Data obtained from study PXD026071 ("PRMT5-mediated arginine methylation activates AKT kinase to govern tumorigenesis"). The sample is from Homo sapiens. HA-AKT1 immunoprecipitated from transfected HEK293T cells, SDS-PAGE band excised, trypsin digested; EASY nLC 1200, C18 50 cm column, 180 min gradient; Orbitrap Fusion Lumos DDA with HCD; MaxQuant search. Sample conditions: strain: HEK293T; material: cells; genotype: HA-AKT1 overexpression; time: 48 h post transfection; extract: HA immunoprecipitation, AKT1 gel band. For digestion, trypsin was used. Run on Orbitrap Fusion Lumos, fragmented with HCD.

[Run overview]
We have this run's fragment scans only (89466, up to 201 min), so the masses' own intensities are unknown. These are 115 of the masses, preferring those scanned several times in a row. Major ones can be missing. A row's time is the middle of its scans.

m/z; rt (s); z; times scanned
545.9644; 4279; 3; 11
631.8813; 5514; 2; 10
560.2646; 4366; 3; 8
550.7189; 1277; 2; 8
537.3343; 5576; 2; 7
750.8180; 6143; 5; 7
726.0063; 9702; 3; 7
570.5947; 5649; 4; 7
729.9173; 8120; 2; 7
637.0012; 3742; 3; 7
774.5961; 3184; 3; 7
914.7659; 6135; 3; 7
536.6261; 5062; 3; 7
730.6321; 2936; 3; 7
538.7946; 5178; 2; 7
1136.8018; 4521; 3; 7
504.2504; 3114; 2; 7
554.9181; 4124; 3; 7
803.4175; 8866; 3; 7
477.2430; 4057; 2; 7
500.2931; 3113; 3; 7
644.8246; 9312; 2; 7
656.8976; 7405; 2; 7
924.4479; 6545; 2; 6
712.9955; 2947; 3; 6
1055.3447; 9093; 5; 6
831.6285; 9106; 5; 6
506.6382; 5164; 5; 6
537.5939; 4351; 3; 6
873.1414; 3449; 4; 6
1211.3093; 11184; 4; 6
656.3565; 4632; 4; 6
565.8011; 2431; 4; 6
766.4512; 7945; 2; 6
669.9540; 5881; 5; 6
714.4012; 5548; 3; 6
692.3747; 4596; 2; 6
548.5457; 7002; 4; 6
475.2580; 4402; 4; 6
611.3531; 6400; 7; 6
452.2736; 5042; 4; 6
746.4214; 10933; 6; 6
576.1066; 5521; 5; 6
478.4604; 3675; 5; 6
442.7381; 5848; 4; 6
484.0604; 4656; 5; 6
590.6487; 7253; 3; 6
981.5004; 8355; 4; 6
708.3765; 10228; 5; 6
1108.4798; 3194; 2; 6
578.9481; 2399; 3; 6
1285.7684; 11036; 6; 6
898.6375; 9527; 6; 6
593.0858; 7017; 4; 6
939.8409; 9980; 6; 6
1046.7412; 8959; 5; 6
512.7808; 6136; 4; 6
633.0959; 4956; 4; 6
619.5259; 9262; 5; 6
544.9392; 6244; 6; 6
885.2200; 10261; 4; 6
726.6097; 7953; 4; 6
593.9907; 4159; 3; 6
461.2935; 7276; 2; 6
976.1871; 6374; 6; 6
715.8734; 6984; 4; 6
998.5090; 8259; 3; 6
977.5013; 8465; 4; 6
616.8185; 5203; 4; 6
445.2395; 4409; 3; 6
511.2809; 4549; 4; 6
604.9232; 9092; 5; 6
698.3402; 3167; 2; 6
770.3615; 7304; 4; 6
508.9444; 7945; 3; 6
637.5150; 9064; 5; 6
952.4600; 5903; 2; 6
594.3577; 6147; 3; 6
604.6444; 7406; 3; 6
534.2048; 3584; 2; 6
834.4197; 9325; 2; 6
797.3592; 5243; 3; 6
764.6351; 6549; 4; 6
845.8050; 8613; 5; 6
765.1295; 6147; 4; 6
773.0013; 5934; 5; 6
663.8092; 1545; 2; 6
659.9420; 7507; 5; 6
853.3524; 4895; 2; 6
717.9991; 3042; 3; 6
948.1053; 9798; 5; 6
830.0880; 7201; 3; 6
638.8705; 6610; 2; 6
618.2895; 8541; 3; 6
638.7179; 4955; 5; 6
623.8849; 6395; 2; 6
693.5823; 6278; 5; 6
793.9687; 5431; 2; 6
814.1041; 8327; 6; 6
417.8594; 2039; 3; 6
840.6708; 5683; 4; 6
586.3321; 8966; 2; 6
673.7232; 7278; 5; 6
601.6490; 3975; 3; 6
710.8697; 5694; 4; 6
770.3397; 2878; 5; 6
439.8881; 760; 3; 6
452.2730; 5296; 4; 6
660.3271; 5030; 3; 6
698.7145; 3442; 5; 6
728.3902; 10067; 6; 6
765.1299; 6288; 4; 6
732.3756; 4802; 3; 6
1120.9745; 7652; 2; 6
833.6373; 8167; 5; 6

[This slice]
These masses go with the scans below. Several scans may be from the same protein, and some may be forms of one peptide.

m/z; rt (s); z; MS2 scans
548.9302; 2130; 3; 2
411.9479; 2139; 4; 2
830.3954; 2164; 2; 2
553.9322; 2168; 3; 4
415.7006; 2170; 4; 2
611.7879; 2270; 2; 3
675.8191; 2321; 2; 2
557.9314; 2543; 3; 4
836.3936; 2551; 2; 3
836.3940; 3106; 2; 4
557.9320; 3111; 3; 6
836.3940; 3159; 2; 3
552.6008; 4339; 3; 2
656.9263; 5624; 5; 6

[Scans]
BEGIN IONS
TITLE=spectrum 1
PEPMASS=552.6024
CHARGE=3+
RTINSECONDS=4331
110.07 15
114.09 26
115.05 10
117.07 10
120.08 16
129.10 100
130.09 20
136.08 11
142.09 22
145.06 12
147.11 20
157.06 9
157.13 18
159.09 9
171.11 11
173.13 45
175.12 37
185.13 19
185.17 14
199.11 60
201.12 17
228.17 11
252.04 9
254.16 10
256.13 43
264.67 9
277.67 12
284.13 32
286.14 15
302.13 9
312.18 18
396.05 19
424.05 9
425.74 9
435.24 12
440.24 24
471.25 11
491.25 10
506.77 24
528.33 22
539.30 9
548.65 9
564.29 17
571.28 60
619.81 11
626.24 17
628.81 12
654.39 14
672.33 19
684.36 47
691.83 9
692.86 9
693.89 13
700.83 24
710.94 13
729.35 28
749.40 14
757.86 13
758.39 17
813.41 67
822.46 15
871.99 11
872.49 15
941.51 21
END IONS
Sequence: (fo)-LGGGSEDAKEIMQHR
Confidence: 90%
Close rivals: none
Source protein: RAC-alpha serine/threonine-protein kinase (AKT1, P31749)
Annotation: 813.41 y6; 571.28 y4; 199.11 b2; 684.36 y5; 256.13 b3; 175.12 y1; 729.35 y13^2; 114.09 a1; 440.24 y3; 506.77 y8^2; 700.83 y12^2; 142.09 b1; 941.51 y7; 672.33 y11^2; 312.18 y2; 564.29 y9^2; 626.24 b7-H2O; 110.07 immonium H; 286.14 y4^2; 757.86 y14^2; 145.06 internal GS; 628.81 y10^2; 619.81 y10-H2O^2; 471.25 y7^2; 171.11 a2; 117.07 internal GS-CO; 115.05 internal GG; 691.83 y12-H2O^2

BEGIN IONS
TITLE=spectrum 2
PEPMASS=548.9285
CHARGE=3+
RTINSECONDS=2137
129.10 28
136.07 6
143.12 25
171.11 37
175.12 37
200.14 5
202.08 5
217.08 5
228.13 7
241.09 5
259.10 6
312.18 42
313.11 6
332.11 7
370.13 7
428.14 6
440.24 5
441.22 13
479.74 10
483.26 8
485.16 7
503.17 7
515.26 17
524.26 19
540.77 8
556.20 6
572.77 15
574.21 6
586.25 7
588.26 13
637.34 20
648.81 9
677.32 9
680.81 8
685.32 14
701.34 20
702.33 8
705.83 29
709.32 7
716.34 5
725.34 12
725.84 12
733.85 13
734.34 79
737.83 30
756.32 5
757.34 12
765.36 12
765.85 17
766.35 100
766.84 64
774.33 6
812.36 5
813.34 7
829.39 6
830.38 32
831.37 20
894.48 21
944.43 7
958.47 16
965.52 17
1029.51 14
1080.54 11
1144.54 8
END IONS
Sequence: LGGGSEDAKEIM(ox)Q(deam)HR
Confidence: 99%
Close rivals: none
Source protein: RAC-alpha serine/threonine-protein kinase (AKT1, P31749)
Annotation: 312.18 y2; 171.11 b2; 175.12 y1; 830.38 y6; 737.83 y13^2; 705.83 y13-CH4SO^2; 143.12 a2; 894.48 y7-CH4SO; 701.34 y5; 524.26 y4-CH4SO; 965.52 y8-CH4SO; 515.26 y8^2; 958.47 y7; 572.77 y9^2; 1029.51 y8; 588.26 y4; 441.22 y3; 757.34 y14-H2O^2; 1080.54 y9-CH4SO; 479.74 y7^2; 677.32 y12-CH4SO^2; 648.81 y11-CH4SO^2; 680.81 y11^2; 483.26 y8-CH4SO^2; 540.77 y9-CH4SO^2; 1144.54 y9; 944.43 b10; 332.11 internal SED; 228.13 b3; 709.32 y12^2; 259.10 internal GGGS; 217.08 internal SE; 202.08 internal GGS; 200.14 a3; 812.36 y6-H2O

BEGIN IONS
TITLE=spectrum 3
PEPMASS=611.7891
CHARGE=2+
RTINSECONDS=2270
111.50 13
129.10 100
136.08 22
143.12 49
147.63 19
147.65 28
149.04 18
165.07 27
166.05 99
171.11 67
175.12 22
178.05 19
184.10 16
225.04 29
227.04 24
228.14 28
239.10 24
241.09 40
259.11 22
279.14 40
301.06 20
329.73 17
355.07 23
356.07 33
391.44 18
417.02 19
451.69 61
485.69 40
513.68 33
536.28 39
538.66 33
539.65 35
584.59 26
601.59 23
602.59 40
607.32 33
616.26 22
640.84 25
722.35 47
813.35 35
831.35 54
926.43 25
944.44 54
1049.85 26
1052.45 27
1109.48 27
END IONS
Relative to scan 2, this peptide measures about 422.20 Da lighter. The peaks in common include that scan's b2, b3 and b10. Moved by the same mass: scan 2's y4 to 166.05 (y1 here), y5 to 279.14 (y2 here), y7 to 536.28 (y4 here), y8 to 607.32 (y5 here), y9 to 722.35 (y6 here).
Sequence: LGGGSEDAKEIM(ox)
Confidence: 99%
Close rivals: none
Source protein: RAC-alpha serine/threonine-protein kinase (AKT1, P31749)
Annotation: 166.05 y1; 171.11 b2; 944.44 b10; 143.12 a2; 722.35 y6; 279.14 y2; 536.28 y4; 607.32 y5; 228.14 b3; 1109.48 y11; 1052.45 y10; 926.43 b10-H2O; 259.11 internal GGGS; 616.26 b7

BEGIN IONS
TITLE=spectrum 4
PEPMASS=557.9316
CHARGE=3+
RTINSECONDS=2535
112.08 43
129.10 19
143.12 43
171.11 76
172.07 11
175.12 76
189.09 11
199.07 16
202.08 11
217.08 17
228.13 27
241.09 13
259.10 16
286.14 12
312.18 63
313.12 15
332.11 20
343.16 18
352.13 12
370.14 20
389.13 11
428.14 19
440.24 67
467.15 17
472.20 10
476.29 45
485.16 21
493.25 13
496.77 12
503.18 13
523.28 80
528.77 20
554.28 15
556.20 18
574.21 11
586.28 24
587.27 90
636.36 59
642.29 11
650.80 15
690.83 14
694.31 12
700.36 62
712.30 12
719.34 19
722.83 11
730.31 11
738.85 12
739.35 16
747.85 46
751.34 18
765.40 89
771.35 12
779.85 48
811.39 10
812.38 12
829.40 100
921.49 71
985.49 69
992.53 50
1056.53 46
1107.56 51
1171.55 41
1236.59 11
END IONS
Compared with scan 1, this peptide measures about 15.99 Da heavier. Recurring here: that scan's y1, y2 and y3. Shifted by that mass: scan 1's y4 to 587.27, y5 to 700.36, y6 to 829.40.
Sequence: LGGGSEDAK(fo)EIM(ox)QHR
Confidence: 90%
Close rivals: none
Source protein: RAC-alpha serine/threonine-protein kinase (AKT1, P31749)
Annotation: 829.40 y6; 587.27 y4; 765.40 y6-CH4SO; 523.28 y4-CH4SO; 171.11 b2; 175.12 y1; 921.49 y7-CH4SO; 985.49 y7; 440.24 y3; 312.18 y2; 700.36 y5; 636.36 y5-CH4SO; 1107.56 y9-CH4SO; 992.53 y8-CH4SO; 779.85 y14^2; 1056.53 y8; 747.85 y14-CH4SO^2; 143.12 a2; 1171.55 y9; 228.13 b3; 586.28 y9^2; 528.77 y8^2; 332.11 internal SED; 719.34 y13-CH4SO^2; 343.16 internal DAK(fo); 751.34 y13^2; 217.08 internal SE; 259.10 internal GGGS; 199.07 internal SE-H2O; 650.80 y10^2; 554.28 y9-CH4SO^2; 690.83 y12-CH4SO^2; 493.25 y7^2; 286.14 internal K(fo)E; 496.77 y8-CH4SO^2; 812.38 y6-NH3; 202.08 internal GGS; 1236.59 y10-CH4SO; 172.07 internal GGG; 722.83 y12^2; 642.29 y10-NH3^2; 389.13 internal GSED; 189.09 internal SE-CO; 472.20 internal EDAK(fo); 811.39 y6-H2O

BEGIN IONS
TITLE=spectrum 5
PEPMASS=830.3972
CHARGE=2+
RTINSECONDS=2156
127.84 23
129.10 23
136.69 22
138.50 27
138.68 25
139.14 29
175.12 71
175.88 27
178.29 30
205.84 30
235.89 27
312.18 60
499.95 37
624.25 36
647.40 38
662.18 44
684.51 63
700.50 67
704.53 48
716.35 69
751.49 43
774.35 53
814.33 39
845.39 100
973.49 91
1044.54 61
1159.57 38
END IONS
Compared with scan 4, this peptide measures about 11.99 Da lighter. Recurring here: that scan's y1 and y2. Moved by the same mass: that scan's y7 to 973.49, y8 to 1044.54, y9 to 1159.57.
Sequence: LGGGSEDAKEIM(diox)QHR
Confidence: 80%
Close rivals: another sequence or form - 20%
Source protein: RAC-alpha serine/threonine-protein kinase (AKT1, P31749), if the peptide is right
Annotation: 845.39 y6; 973.49 y7; 175.12 y1; 716.35 y5; 1044.54 y8; 312.18 y2; 1159.57 y9

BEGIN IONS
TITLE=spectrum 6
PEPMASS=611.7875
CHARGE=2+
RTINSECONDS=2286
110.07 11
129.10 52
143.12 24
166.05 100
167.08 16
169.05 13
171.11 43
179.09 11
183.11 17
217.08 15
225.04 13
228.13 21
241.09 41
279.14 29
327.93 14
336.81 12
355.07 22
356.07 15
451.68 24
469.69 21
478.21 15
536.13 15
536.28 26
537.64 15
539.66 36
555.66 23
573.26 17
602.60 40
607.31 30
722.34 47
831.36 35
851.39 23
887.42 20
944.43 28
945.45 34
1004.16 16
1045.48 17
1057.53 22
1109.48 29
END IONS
Same precursor as scan 3 and at about the same time. Shared peaks include scan 3's b3, b10, y1, y2, y4, y5, y6 and y11.
Sequence: LGGGSEDAKEIM(ox)
Confidence: 99%
Close rivals: none
Source protein: RAC-alpha serine/threonine-protein kinase (AKT1, P31749)
Annotation: 166.05 y1; 722.34 y6; 171.11 b2; 607.31 y5; 1109.48 y11; 279.14 y2; 944.43 b10; 536.28 y4; 143.12 a2; 851.39 y7; 1057.53 b11; 228.13 b3; 1045.48 y11-CH4SO; 217.08 internal SE

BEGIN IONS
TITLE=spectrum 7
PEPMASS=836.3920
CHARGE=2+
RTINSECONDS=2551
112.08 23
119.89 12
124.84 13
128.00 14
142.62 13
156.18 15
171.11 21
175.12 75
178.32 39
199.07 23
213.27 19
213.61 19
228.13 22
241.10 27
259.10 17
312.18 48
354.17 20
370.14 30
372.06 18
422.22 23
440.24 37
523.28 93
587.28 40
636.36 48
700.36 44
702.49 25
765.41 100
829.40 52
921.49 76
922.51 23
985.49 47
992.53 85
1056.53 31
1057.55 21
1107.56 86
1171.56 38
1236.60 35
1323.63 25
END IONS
Same neutral mass as scan 4, in a different charge state and at about the same time. Recurring here: scan 4's y1, y2, y3, y5, y6, y7, y8 and y9.
Sequence: LGGGSEDAK(fo)EIM(ox)QHR
Confidence: 90%
Close rivals: none
Source protein: RAC-alpha serine/threonine-protein kinase (AKT1, P31749)
Annotation: 523.28 y4-CH4SO; 1107.56 y9-CH4SO; 992.53 y8-CH4SO; 921.49 y7-CH4SO; 175.12 y1; 829.40 y6; 636.36 y5-CH4SO; 312.18 y2; 985.49 y7; 700.36 y5; 1171.56 y9; 440.24 y3; 1236.60 y10-CH4SO; 1056.53 y8; 1323.63 y11-CH4SO; 228.13 b3; 171.11 b2; 259.10 internal GGGS

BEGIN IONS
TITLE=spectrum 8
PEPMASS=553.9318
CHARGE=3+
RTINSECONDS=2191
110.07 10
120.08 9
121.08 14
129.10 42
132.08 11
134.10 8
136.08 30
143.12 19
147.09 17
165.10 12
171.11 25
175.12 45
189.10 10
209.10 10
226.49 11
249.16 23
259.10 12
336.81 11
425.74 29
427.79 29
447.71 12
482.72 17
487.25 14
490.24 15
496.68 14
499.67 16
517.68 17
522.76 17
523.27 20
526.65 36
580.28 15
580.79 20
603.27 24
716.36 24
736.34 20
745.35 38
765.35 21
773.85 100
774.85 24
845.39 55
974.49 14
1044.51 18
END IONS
Against scan 7, the neutral mass is about 12.00 Da lighter. The peaks in common include scan 7's b2 and y1. Shifted by that mass: that scan's y8 to 1044.51.
Sequence: LGGGSEDAKEIM(diox)QHR
Confidence: 85%
Close rivals: another sequence or form - 15%
Source protein: RAC-alpha serine/threonine-protein kinase (AKT1, P31749)
Annotation: 773.85 y14^2; 845.39 y6; 175.12 y1; 745.35 y13^2; 171.11 b2; 603.27 y4; 716.36 y5; 736.34 y13-H2O^2; 580.79 y9^2 M+1; 143.12 a2; 1044.51 y8; 522.76 y8^2; 580.28 y9^2; 487.25 y7^2; 259.10 internal GGGS; 110.07 immonium H

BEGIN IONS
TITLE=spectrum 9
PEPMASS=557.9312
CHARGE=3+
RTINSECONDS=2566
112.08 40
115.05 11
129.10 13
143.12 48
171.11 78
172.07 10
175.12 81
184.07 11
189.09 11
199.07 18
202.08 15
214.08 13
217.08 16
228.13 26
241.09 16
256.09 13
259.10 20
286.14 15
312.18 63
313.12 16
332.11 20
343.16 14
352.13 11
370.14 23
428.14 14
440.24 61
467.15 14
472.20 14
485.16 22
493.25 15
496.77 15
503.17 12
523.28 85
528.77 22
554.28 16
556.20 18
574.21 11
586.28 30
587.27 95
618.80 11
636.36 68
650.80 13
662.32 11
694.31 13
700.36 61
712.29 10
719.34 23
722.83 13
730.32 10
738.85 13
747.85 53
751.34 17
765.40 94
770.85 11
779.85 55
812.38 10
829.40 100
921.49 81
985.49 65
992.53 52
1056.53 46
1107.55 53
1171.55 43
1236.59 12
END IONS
Same precursor as scan 4. Recurring here: that scan's y8, y8^2, y9, y9^2, y10^2, y12^2, y13^2 and y14^2.
Sequence: LGGGSEDAK(fo)EIM(ox)QHR
Confidence: 90%
Close rivals: none
Source protein: RAC-alpha serine/threonine-protein kinase (AKT1, P31749)
Annotation: 829.40 y6; 587.27 y4; 765.40 y6-CH4SO; 523.28 y4-CH4SO; 175.12 y1; 921.49 y7-CH4SO; 171.11 b2; 636.36 y5-CH4SO; 985.49 y7; 312.18 y2; 700.36 y5; 440.24 y3; 779.85 y14^2; 747.85 y14-CH4SO^2; 1107.55 y9-CH4SO; 992.53 y8-CH4SO; 143.12 a2; 1056.53 y8; 1171.55 y9; 586.28 y9^2; 228.13 b3; 719.34 y13-CH4SO^2; 528.77 y8^2; 332.11 internal SED; 259.10 internal GGGS; 199.07 internal SE-H2O; 751.34 y13^2; 217.08 internal SE; 554.28 y9-CH4SO^2; 496.77 y8-CH4SO^2; 493.25 y7^2; 202.08 internal GGS; 286.14 internal K(fo)E; 343.16 internal DAK(fo); 472.20 internal EDAK(fo); 722.83 y12^2; 650.80 y10^2; 694.31 y11^2; 1236.59 y10-CH4SO; 618.80 y10-CH4SO^2; 770.85 y14-H2O^2; 184.07 internal GGS-H2O; 189.09 internal SE-CO; 662.32 y11-CH4SO^2; 115.05 internal GG; 172.07 internal GGG; 812.38 y6-NH3

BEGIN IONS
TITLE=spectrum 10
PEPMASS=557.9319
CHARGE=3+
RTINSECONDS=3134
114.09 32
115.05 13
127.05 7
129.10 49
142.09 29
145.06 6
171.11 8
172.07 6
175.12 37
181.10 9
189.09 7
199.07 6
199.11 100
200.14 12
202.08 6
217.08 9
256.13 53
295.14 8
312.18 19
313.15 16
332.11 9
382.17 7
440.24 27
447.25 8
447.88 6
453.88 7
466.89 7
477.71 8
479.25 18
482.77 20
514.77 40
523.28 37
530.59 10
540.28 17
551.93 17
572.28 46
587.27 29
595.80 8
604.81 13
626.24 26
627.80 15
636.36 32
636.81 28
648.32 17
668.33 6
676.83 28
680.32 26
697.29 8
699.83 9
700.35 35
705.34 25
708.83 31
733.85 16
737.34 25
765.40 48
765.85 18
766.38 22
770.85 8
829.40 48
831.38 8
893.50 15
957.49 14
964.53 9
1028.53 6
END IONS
Same precursor as scan 4, but 10 min later. A modification may sit on another residue here, which would move the fragments between the two sites. Shared peaks include that scan's y1, y2, y3, y4, y5 and y6.
Sequence: (fo)-LGGGSEDAKEIM(ox)QHR
Confidence: 90%
Close rivals: none
Source protein: RAC-alpha serine/threonine-protein kinase (AKT1, P31749)
Annotation: 199.11 b2; 256.13 b3; 765.40 y6-CH4SO; 829.40 y6; 572.28 y9^2; 514.77 y8^2; 523.28 y4-CH4SO; 175.12 y1; 700.35 y5; 114.09 a1; 636.36 y5-CH4SO; 708.83 y12^2; 142.09 b1; 587.27 y4; 676.83 y12-CH4SO^2; 636.81 y10^2; 440.24 y3; 680.32 y11^2; 626.24 b7-H2O; 705.34 y13-CH4SO^2; 737.34 y13^2; 482.77 y8-CH4SO^2; 312.18 y2; 479.25 y7^2; 765.85 y14^2; 540.28 y9-CH4SO^2; 551.93 parent-H2O^3; 648.32 y11-CH4SO^2; 733.85 y14-CH4SO^2; 313.15 b4; 627.80 y10-H2O^2; 893.50 y7-CH4SO; 957.49 y7; 604.81 y10-CH4SO^2; 115.05 internal GG; 200.14 internal AK; 332.11 internal SED; 217.08 internal SE; 181.10 b2-H2O; 964.53 y8-CH4SO; 699.83 y12-H2O^2; 477.71 b10-H2O^2; 697.29 b8-H2O; 447.25 y7-CH4SO^2; 171.11 a2; 295.14 b4-H2O; 189.09 internal SE-CO; 382.17 b5-H2O; 127.05 internal GS-H2O; 199.07 internal SE-H2O; 172.07 internal GGG; 1028.53 y8; 145.06 internal GS; 202.08 internal GGS

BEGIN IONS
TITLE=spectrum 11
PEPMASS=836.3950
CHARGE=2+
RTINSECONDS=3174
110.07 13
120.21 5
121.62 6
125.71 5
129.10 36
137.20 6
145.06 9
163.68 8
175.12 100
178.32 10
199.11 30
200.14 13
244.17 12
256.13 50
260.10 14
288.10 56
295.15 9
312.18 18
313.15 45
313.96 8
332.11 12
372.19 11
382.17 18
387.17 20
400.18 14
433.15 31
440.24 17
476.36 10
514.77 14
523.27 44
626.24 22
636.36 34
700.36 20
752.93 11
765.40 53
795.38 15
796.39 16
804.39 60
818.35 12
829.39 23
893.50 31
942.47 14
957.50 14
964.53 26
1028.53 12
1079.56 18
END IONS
Same neutral mass as scan 10, in a different charge state. The peaks in common include that scan's y1, y2, y3, y5, y6, y7, y8 and y8^2.
Sequence: (fo)-LGGGSEDAKEIM(ox)QHR
Confidence: 90%
Close rivals: none
Source protein: RAC-alpha serine/threonine-protein kinase (AKT1, P31749)
Annotation: 175.12 y1; 804.39 parent-CH4SO^2; 765.40 y6-CH4SO; 256.13 b3; 313.15 b4; 523.27 y4-CH4SO; 636.36 y5-CH4SO; 893.50 y7-CH4SO; 199.11 b2; 964.53 y8-CH4SO; 829.39 y6; 626.24 b7-H2O; 700.36 y5; 382.17 b5-H2O; 1079.56 y9-CH4SO; 312.18 y2; 440.24 y3; 957.50 y7; 400.18 b5; 514.77 y8^2; 200.14 internal AK; 110.07 immonium H; 1028.53 y8; 332.11 internal SED; 372.19 a5; 295.15 y2-NH3; 145.06 internal GS

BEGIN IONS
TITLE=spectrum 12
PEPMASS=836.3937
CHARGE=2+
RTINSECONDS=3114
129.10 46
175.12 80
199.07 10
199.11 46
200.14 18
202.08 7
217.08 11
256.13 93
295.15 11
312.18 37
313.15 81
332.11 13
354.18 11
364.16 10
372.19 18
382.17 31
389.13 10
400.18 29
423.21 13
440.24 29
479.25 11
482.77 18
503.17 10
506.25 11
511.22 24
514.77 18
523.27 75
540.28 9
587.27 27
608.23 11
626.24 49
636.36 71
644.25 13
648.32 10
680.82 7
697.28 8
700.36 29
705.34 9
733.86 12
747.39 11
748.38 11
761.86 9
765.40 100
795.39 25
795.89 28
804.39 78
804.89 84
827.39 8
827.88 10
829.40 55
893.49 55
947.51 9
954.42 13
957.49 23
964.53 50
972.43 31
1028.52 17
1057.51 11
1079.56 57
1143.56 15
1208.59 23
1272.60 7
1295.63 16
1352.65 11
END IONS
The same neutral mass as scan 4, at another charge, but 10 min later. A modification may sit on another residue here, which would move the fragments between the two sites. The peaks in common include scan 4's y1, y2, y3, y4, y5 and y6.
Sequence: (fo)-LGGGSEDAKEIM(ox)QHR
Confidence: 90%
Close rivals: none
Source protein: RAC-alpha serine/threonine-protein kinase (AKT1, P31749)
Annotation: 765.40 y6-CH4SO; 256.13 b3; 804.89 parent-CH4SO^2 M+1; 313.15 b4; 175.12 y1; 804.39 parent-CH4SO^2; 523.27 y4-CH4SO; 636.36 y5-CH4SO; 1079.56 y9-CH4SO; 893.49 y7-CH4SO; 829.40 y6; 964.53 y8-CH4SO; 626.24 b7-H2O; 199.11 b2; 312.18 y2; 382.17 b5-H2O; 972.43 b10; 700.36 y5; 400.18 b5; 440.24 y3; 587.27 y4; 511.22 b6-H2O; 1208.59 y10-CH4SO; 957.49 y7; 482.77 y8-CH4SO^2; 514.77 y8^2; 200.14 internal AK; 372.19 a5; 1028.52 y8; 1295.63 y11-CH4SO; 1143.56 y9; 954.42 b10-H2O; 423.21 y3-NH3; 332.11 internal SED; 644.25 b7; 1352.65 y12-CH4SO; 506.25 y8-NH3^2; 479.25 y7^2; 217.08 internal SE; 389.13 internal GSED; 199.07 internal SE-H2O; 827.88 parent-NH3^2; 827.39 parent-H2O^2; 697.28 b8-H2O; 1272.60 y10; 202.08 internal GGS

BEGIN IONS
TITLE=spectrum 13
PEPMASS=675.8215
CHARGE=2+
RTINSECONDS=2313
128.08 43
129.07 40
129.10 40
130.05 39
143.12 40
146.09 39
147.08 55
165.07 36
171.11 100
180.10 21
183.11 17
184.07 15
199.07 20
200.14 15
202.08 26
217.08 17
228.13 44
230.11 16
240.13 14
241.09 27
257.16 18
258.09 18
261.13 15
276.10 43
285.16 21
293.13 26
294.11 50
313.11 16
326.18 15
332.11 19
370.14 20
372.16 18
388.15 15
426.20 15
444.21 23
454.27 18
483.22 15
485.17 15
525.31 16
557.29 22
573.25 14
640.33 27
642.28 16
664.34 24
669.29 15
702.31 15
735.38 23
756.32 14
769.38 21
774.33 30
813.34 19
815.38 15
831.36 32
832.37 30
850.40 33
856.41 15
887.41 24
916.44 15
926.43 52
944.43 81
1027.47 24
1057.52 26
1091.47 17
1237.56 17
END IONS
Against scan 3, the neutral mass is about 128.06 Da heavier. Recurring here: that scan's b2, b3 and b10. Moved by the same mass: that scan's y1 to 294.11 (y2 here), y4 to 664.34 (y5 here), y5 to 735.38 (y6 here), y6 to 850.40 (y7 here).
Sequence: LGGGSEDAKEIM(ox)Q
Confidence: 90%
Close rivals: none
Source protein: RAC-alpha serine/threonine-protein kinase (AKT1, P31749)
Annotation: 171.11 b2; 944.43 b10; 147.08 y1; 926.43 b10-H2O; 294.11 y2; 228.13 b3; 276.10 y2-H2O; 143.12 a2; 129.07 y1-H2O; 130.05 y1-NH3; 850.40 y7; 1057.52 b11; 202.08 internal GGS; 664.34 y5; 444.21 internal EDAK; 735.38 y6; 285.16 b4; 199.07 internal SE-H2O; 332.11 internal SED; 257.16 a4; 217.08 internal SE; 230.11 y2-CH4SO; 184.07 internal GGS-H2O; 669.29 b8-H2O; 200.14 a3; 916.44 a10; 483.22 b6-H2O; 261.13 internal IM(ox); 815.38 b9

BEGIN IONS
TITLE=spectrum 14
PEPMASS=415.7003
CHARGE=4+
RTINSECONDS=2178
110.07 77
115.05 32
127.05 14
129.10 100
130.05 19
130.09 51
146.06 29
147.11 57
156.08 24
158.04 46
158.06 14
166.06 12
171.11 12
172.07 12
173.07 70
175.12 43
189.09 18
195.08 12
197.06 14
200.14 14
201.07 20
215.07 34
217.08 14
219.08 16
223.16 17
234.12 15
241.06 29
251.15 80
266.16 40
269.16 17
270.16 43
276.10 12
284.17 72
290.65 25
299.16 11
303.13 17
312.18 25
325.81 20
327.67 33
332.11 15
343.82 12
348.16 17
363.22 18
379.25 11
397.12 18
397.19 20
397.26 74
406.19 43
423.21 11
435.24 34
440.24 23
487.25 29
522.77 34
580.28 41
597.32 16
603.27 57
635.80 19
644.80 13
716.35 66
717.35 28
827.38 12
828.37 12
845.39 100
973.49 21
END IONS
The same neutral mass as scan 8, at another charge and at about the same time. Shared peaks include that scan's b2, y1, y4, y5, y6, y7^2, y8^2 and y9^2.
Sequence: LGGGSEDAKEIM(diox)QHR
Confidence: 90%
Close rivals: none
Source protein: RAC-alpha serine/threonine-protein kinase (AKT1, P31749)
Annotation: 845.39 y6; 110.07 immonium H; 716.35 y5; 603.27 y4; 175.12 y1; 580.28 y9^2; 522.77 y8^2; 487.25 y7^2; 312.18 y2; 440.24 y3; 973.49 y7; 635.80 y10-H2O^2; 332.11 internal SED; 200.14 a3; 644.80 y10^2; 828.37 y6-NH3; 827.38 y6-H2O; 172.07 internal GGG; 171.11 b2

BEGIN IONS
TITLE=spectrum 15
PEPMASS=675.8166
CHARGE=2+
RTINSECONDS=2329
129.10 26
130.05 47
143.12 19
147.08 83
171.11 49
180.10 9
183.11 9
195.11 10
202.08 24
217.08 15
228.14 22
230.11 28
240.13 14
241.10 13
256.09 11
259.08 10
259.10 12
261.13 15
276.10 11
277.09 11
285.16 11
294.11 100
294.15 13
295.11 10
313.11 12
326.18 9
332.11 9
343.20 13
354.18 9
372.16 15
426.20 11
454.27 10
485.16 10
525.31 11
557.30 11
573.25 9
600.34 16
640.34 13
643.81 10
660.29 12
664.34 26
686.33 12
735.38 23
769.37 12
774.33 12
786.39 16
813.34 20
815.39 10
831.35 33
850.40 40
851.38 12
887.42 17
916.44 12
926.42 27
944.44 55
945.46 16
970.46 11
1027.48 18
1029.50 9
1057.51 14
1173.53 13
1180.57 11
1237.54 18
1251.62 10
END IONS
The same precursor as scan 13 and at about the same time. The peaks in common include that scan's b9, b10, b11, y1, y2, y5, y6 and y7.
Sequence: LGGGSEDAKEIM(ox)Q
Confidence: 99%
Close rivals: none
Source protein: RAC-alpha serine/threonine-protein kinase (AKT1, P31749)
Annotation: 294.11 y2; 147.08 y1; 944.44 b10; 171.11 b2; 130.05 y1-NH3; 850.40 y7; 230.11 y2-CH4SO; 926.42 b10-H2O; 664.34 y5; 202.08 internal GGS; 735.38 y6; 228.14 b3; 143.12 a2; 1237.54 y12; 600.34 y5-CH4SO; 217.08 internal SE; 261.13 internal IM(ox); 1057.51 b11; 343.20 y3-CH4SO; 916.44 a10; 259.10 internal GGGS; 276.10 y2-H2O; 277.09 y2-NH3; 285.16 b4; 815.39 b9; 643.81 parent-CH4SO^2; 354.18 b5-H2O; 332.11 internal SED

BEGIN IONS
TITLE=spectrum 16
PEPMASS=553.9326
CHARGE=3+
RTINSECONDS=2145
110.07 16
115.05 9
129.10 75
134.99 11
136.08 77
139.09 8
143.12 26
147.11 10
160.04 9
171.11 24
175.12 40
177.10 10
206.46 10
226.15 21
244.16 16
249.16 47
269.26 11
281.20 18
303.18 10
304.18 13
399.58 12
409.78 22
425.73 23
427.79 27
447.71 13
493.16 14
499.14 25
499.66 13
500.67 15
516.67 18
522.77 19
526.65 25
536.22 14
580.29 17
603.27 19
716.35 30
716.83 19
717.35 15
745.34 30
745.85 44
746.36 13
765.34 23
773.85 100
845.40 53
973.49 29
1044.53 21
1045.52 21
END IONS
Against scan 7, this peptide measures about 11.99 Da lighter. The peaks in common include that scan's b2 and y1. Moved by the same mass: that scan's y7 to 973.49, y8 to 1044.53.
Sequence: LGGGSEDAKEIM(ox)QH(ox)R
Confidence: 75%
Close rivals: another sequence or form - 25%
Source protein: RAC-alpha serine/threonine-protein kinase (AKT1, P31749), if the peptide is right
Annotation: 773.85 y14^2; 845.40 y6; 745.85 y13^2 M+1; 175.12 y1; 716.35 y5; 745.34 y13^2; 973.49 y7; 143.12 a2; 171.11 b2; 765.34 y14-NH3^2; 1044.53 y8; 716.83 y12^2; 603.27 y4; 522.77 y8^2; 580.29 y9^2; 110.07 immonium H; 115.05 internal GG

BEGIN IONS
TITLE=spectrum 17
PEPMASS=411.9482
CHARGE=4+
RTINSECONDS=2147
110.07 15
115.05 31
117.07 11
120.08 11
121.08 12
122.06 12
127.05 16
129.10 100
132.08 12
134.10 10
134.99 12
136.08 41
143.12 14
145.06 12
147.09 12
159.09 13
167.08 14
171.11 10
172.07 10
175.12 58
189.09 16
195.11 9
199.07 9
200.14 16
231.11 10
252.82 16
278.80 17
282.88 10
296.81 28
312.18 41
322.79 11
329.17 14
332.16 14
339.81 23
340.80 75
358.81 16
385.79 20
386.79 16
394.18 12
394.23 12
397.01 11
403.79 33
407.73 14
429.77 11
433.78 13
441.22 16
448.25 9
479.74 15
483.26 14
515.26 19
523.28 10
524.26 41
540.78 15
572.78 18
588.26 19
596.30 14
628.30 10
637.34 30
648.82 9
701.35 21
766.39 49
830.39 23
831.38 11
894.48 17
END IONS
The same neutral mass as scan 2, at another charge and at about the same time. Recurring here: scan 2's y2, y3, y4, y5, y6, y7^2, y8^2 and y9^2.
Sequence: LGGGSEDAKEIM(ox)Q(deam)HR
Confidence: 99%
Close rivals: none
Source protein: RAC-alpha serine/threonine-protein kinase (AKT1, P31749)
Annotation: 175.12 y1; 766.39 y6-CH4SO; 524.26 y4-CH4SO; 312.18 y2; 637.34 y5-CH4SO; 830.39 y6; 701.35 y5; 588.26 y4; 515.26 y8^2; 572.78 y9^2; 894.48 y7-CH4SO; 441.22 y3; 200.14 a3; 110.07 immonium H; 540.78 y9-CH4SO^2; 479.74 y7^2; 143.12 a2; 483.26 y8-CH4SO^2; 172.07 internal GGG; 171.11 b2; 628.30 y10-H2O^2

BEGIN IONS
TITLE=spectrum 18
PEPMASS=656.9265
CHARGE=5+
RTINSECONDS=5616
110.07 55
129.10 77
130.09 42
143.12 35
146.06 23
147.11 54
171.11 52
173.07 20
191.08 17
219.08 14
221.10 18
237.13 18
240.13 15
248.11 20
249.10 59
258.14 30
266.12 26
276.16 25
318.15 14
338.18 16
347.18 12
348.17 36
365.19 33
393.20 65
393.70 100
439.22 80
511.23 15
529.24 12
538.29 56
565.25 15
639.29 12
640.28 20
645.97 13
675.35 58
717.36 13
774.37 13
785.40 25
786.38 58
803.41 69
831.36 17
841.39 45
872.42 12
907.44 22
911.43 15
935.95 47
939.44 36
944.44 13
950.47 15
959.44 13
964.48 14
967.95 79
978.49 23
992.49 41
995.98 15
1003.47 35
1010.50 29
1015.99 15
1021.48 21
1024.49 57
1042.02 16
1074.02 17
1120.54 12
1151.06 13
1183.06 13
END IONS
Sequence: LGGGSEDAKEIM(ox)QHRFFAGIVW(diox)QHVYEK
Confidence: 40%
Close rivals: another sequence or form - 60%
Source protein: RAC-alpha serine/threonine-protein kinase (AKT1, P31749), if the peptide is right
Annotation: 393.70 y6-NH3^2; 439.22 y3; 129.10 y1-H2O; 803.41 y6; 393.20 y6-H2O^2; 675.35 y5; 786.38 y6-NH3; 1024.49 b19^2; 538.29 y4; 110.07 immonium H; 147.11 y1; 171.11 b2; 130.09 y1-NH3; 1003.47 y7-H2O; 143.12 a2; 365.19 internal QHV; 258.14 y2-H2O; 266.12 internal QH; 276.16 y2; 785.40 y6-H2O; 1021.48 y7; 237.13 internal HV; 338.18 y5^2; 995.98 b18^2; 318.15 internal VW(diox); 944.44 b10; 1120.54 y8; 529.24 internal HVYE

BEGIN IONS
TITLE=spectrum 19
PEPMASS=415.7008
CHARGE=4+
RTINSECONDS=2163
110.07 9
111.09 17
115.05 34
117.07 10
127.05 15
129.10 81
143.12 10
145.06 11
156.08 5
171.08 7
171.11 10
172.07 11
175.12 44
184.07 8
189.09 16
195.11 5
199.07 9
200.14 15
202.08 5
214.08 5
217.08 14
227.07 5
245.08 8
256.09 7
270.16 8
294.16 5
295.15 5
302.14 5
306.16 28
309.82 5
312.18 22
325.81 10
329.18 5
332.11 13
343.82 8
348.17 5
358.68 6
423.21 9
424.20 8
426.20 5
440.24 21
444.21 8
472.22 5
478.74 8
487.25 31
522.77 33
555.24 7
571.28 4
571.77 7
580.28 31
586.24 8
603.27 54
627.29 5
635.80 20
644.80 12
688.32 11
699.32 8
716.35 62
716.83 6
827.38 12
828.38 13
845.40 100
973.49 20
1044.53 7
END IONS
Same neutral mass as scan 8, at another charge and at about the same time. Recurring here: scan 8's y1, y4, y5, y6, y7^2, y8, y8^2 and y9^2.
Sequence: LGGGSEDAKEIM(diox)QHR
Confidence: 90%
Close rivals: none
Source protein: RAC-alpha serine/threonine-protein kinase (AKT1, P31749)
Annotation: 845.40 y6; 716.35 y5; 603.27 y4; 175.12 y1; 115.05 internal GG; 522.77 y8^2; 580.28 y9^2; 487.25 y7^2; 312.18 y2; 440.24 y3; 973.49 y7; 635.80 y10-H2O^2; 189.09 internal SE-CO; 127.05 internal GS-H2O; 200.14 a3; 217.08 internal SE; 828.38 y6-NH3; 332.11 internal SED; 644.80 y10^2; 827.38 y6-H2O; 172.07 internal GGG; 145.06 internal GS; 688.32 y11^2; 171.11 b2; 117.07 internal GS-CO; 143.12 a2; 199.07 internal SE-H2O; 423.21 y6^2; 110.07 immonium H; 699.32 y5-NH3; 478.74 y7-NH3^2; 586.24 y4-NH3; 245.08 internal ED; 444.21 internal EDAK; 184.07 internal GGS-H2O; 1044.53 y8; 571.77 y9-NH3^2; 716.83 y12^2; 358.68 y5^2; 202.08 internal GGS; 295.15 y2-NH3; 227.07 internal ED-H2O; 329.18 internal AKE; 302.14 y4^2; 571.28 y9-H2O^2

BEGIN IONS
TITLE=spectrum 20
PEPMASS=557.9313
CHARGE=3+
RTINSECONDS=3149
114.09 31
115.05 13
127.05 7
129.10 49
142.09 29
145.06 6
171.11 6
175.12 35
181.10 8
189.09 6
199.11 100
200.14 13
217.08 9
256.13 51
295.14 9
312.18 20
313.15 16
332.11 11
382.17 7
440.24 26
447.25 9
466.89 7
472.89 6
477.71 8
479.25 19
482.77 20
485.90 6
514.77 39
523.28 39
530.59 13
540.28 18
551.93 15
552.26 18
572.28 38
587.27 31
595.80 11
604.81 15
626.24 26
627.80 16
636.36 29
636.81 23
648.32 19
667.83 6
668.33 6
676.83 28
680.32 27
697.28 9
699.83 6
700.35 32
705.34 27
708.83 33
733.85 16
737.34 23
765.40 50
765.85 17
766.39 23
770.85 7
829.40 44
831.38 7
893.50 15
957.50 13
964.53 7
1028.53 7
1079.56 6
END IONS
The same precursor as scan 9, but 10 min later. A modification may sit on another residue here, which would move the fragments between the two sites. The peaks in common include that scan's y1, y2, y3, y4, y5 and y6.
Sequence: (fo)-LGGGSEDAKEIM(ox)QHR
Confidence: 90%
Close rivals: none
Source protein: RAC-alpha serine/threonine-protein kinase (AKT1, P31749)
Annotation: 199.11 b2; 256.13 b3; 765.40 y6-CH4SO; 829.40 y6; 514.77 y8^2; 523.28 y4-CH4SO; 572.28 y9^2; 175.12 y1; 708.83 y12^2; 700.35 y5; 114.09 a1; 587.27 y4; 142.09 b1; 636.36 y5-CH4SO; 676.83 y12-CH4SO^2; 680.32 y11^2; 705.34 y13-CH4SO^2; 440.24 y3; 626.24 b7-H2O; 737.34 y13^2; 636.81 y10^2; 482.77 y8-CH4SO^2; 312.18 y2; 648.32 y11-CH4SO^2; 479.25 y7^2; 540.28 y9-CH4SO^2; 552.26 parent-H2O^3 M+1; 765.85 y14^2; 313.15 b4; 733.85 y14-CH4SO^2; 627.80 y10-H2O^2; 893.50 y7-CH4SO; 551.93 parent-H2O^3; 604.81 y10-CH4SO^2; 957.50 y7; 115.05 internal GG; 200.14 internal AK; 332.11 internal SED; 217.08 internal SE; 697.28 b8-H2O; 295.14 b4-H2O; 447.25 y7-CH4SO^2; 181.10 b2-H2O; 477.71 b10-H2O^2; 382.17 b5-H2O; 1028.53 y8; 127.05 internal GS-H2O; 964.53 y8-CH4SO; 171.11 a2; 145.06 internal GS; 189.09 internal SE-CO; 472.89 y12^3; 699.83 y12-H2O^2; 1079.56 y9-CH4SO

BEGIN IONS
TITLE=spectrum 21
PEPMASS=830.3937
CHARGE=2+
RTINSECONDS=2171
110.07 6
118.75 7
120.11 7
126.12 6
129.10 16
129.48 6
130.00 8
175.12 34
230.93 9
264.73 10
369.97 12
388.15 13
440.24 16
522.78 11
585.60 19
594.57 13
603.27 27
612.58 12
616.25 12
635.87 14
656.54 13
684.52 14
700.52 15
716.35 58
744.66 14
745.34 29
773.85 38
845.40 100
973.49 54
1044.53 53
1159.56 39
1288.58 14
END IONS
Same neutral mass as scan 8, at another charge and at about the same time. The peaks in common include scan 8's y1, y4, y5, y6, y8, y13^2 and y14^2.
Sequence: LGGGSEDAKEIM(diox)QHR
Confidence: 90%
Close rivals: none
Source protein: RAC-alpha serine/threonine-protein kinase (AKT1, P31749)
Annotation: 845.40 y6; 716.35 y5; 973.49 y7; 1044.53 y8; 1159.56 y9; 773.85 y14^2; 175.12 y1; 745.34 y13^2; 603.27 y4; 440.24 y3; 110.07 immonium H

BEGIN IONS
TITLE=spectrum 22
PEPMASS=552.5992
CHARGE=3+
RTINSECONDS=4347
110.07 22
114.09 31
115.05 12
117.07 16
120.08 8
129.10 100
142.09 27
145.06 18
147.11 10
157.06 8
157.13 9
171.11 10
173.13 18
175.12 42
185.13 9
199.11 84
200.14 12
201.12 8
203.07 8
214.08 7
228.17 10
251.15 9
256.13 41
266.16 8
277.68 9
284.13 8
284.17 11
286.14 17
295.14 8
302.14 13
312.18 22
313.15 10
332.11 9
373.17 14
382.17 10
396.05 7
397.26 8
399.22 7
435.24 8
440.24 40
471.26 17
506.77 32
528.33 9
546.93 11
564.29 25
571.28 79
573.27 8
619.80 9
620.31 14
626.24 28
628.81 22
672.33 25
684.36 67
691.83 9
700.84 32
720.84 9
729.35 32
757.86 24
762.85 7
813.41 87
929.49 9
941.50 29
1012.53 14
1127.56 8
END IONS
The same precursor as scan 1 and at about the same time. Shared peaks include scan 1's y7^2, y8^2, y9^2, y10^2, y11^2, y12^2, y13^2 and y14^2.
Sequence: (fo)-LGGGSEDAKEIMQHR
Confidence: 90%
Close rivals: none
Source protein: RAC-alpha serine/threonine-protein kinase (AKT1, P31749)
Annotation: 813.41 y6; 199.11 b2; 571.28 y4; 684.36 y5; 175.12 y1; 256.13 b3; 440.24 y3; 700.84 y12^2; 729.35 y13^2; 506.77 y8^2; 114.09 a1; 941.50 y7; 626.24 b7-H2O; 142.09 b1; 564.29 y9^2; 672.33 y11^2; 757.86 y14^2; 312.18 y2; 110.07 immonium H; 628.81 y10^2; 145.06 internal GS; 286.14 y4^2; 471.26 y7^2; 117.07 internal GS-CO; 1012.53 y8; 620.31 y10-H2O^2 M+1; 200.14 internal AK; 115.05 internal GG; 171.11 a2; 313.15 b4; 382.17 b5-H2O; 332.11 internal SED; 691.83 y12-H2O^2; 619.80 y10-H2O^2; 720.84 y13-NH3^2; 295.14 b4-H2O; 1127.56 y9

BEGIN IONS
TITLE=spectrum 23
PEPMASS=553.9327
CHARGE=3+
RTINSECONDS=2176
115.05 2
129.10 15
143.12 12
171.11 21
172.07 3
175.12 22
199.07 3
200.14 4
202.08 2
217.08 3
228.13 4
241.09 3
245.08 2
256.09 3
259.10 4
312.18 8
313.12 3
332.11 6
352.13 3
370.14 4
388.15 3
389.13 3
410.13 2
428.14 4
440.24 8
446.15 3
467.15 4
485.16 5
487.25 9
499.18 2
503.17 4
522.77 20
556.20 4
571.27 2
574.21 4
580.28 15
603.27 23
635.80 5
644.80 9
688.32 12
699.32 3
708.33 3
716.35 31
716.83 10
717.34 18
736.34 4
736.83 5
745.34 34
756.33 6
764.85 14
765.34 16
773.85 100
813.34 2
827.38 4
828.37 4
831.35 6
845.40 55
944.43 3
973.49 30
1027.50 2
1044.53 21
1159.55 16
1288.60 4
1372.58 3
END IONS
The same neutral mass as scan 19, in a different charge state and at about the same time. The peaks in common include scan 19's y7, y7^2, y8, y8^2, y9^2, y10^2, y11^2 and y12^2.
Sequence: LGGGSEDAKEIM(diox)QHR
Confidence: 90%
Close rivals: none
Source protein: RAC-alpha serine/threonine-protein kinase (AKT1, P31749)
Annotation: 773.85 y14^2; 845.40 y6; 745.34 y13^2; 716.35 y5; 973.49 y7; 603.27 y4; 175.12 y1; 171.11 b2; 1044.53 y8; 522.77 y8^2; 765.34 y14-NH3^2; 1159.55 y9; 580.28 y9^2; 764.85 y14-H2O^2; 143.12 a2; 688.32 y11^2; 716.83 y12^2; 644.80 y10^2; 487.25 y7^2; 440.24 y3; 312.18 y2; 332.11 internal SED; 635.80 y10-H2O^2; 736.83 y13-NH3^2; 736.34 y13-H2O^2; 828.37 y6-NH3; 200.14 a3; 259.10 internal GGGS; 1288.60 y10; 827.38 y6-H2O; 228.13 b3; 217.08 internal SE; 199.07 internal SE-H2O; 944.43 b10; 172.07 internal GGG; 699.32 y5-NH3; 389.13 internal GSED; 245.08 internal ED; 202.08 internal GGS; 571.27 y9-H2O^2; 115.05 internal GG; 1027.50 y8-NH3

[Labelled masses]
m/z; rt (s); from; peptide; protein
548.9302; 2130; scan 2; LGGGSEDAKEIM(ox)Q(deam)HR; AKT1
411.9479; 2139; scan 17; LGGGSEDAKEIM(ox)Q(deam)HR; AKT1
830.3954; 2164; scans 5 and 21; LGGGSEDAKEIM(diox)QHR; AKT1
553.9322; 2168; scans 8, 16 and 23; LGGGSEDAKEIM(diox)QHR; AKT1
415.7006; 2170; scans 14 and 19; LGGGSEDAKEIM(diox)QHR; AKT1
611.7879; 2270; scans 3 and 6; LGGGSEDAKEIM(ox); AKT1
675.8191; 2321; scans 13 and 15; LGGGSEDAKEIM(ox)Q; AKT1
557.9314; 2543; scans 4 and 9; LGGGSEDAK(fo)EIM(ox)QHR; AKT1
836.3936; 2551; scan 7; LGGGSEDAK(fo)EIM(ox)QHR; AKT1
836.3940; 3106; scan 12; (fo)-LGGGSEDAKEIM(ox)QHR; AKT1
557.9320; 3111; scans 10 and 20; (fo)-LGGGSEDAKEIM(ox)QHR; AKT1
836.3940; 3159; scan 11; (fo)-LGGGSEDAKEIM(ox)QHR; AKT1
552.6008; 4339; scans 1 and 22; (fo)-LGGGSEDAKEIMQHR; AKT1
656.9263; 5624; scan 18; LGGGSEDAKEIM(ox)QHRFFAGIVW(diox)QHVYEK (only a guess); AKT1, if the peptide is right

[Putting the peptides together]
- Scans 1, 2, 3, 4, 6, 7, 8, 9, 10, 11, 12, 13, 14, 15, 17, 19, 20, 21, 22 and 23: 3 peptides of RAC-alpha serine/threonine-protein kinase (AKT1, P31749). These scans cover residues 392-406 of its 480 residues. Scans 5, 16 and 18 may belong here too.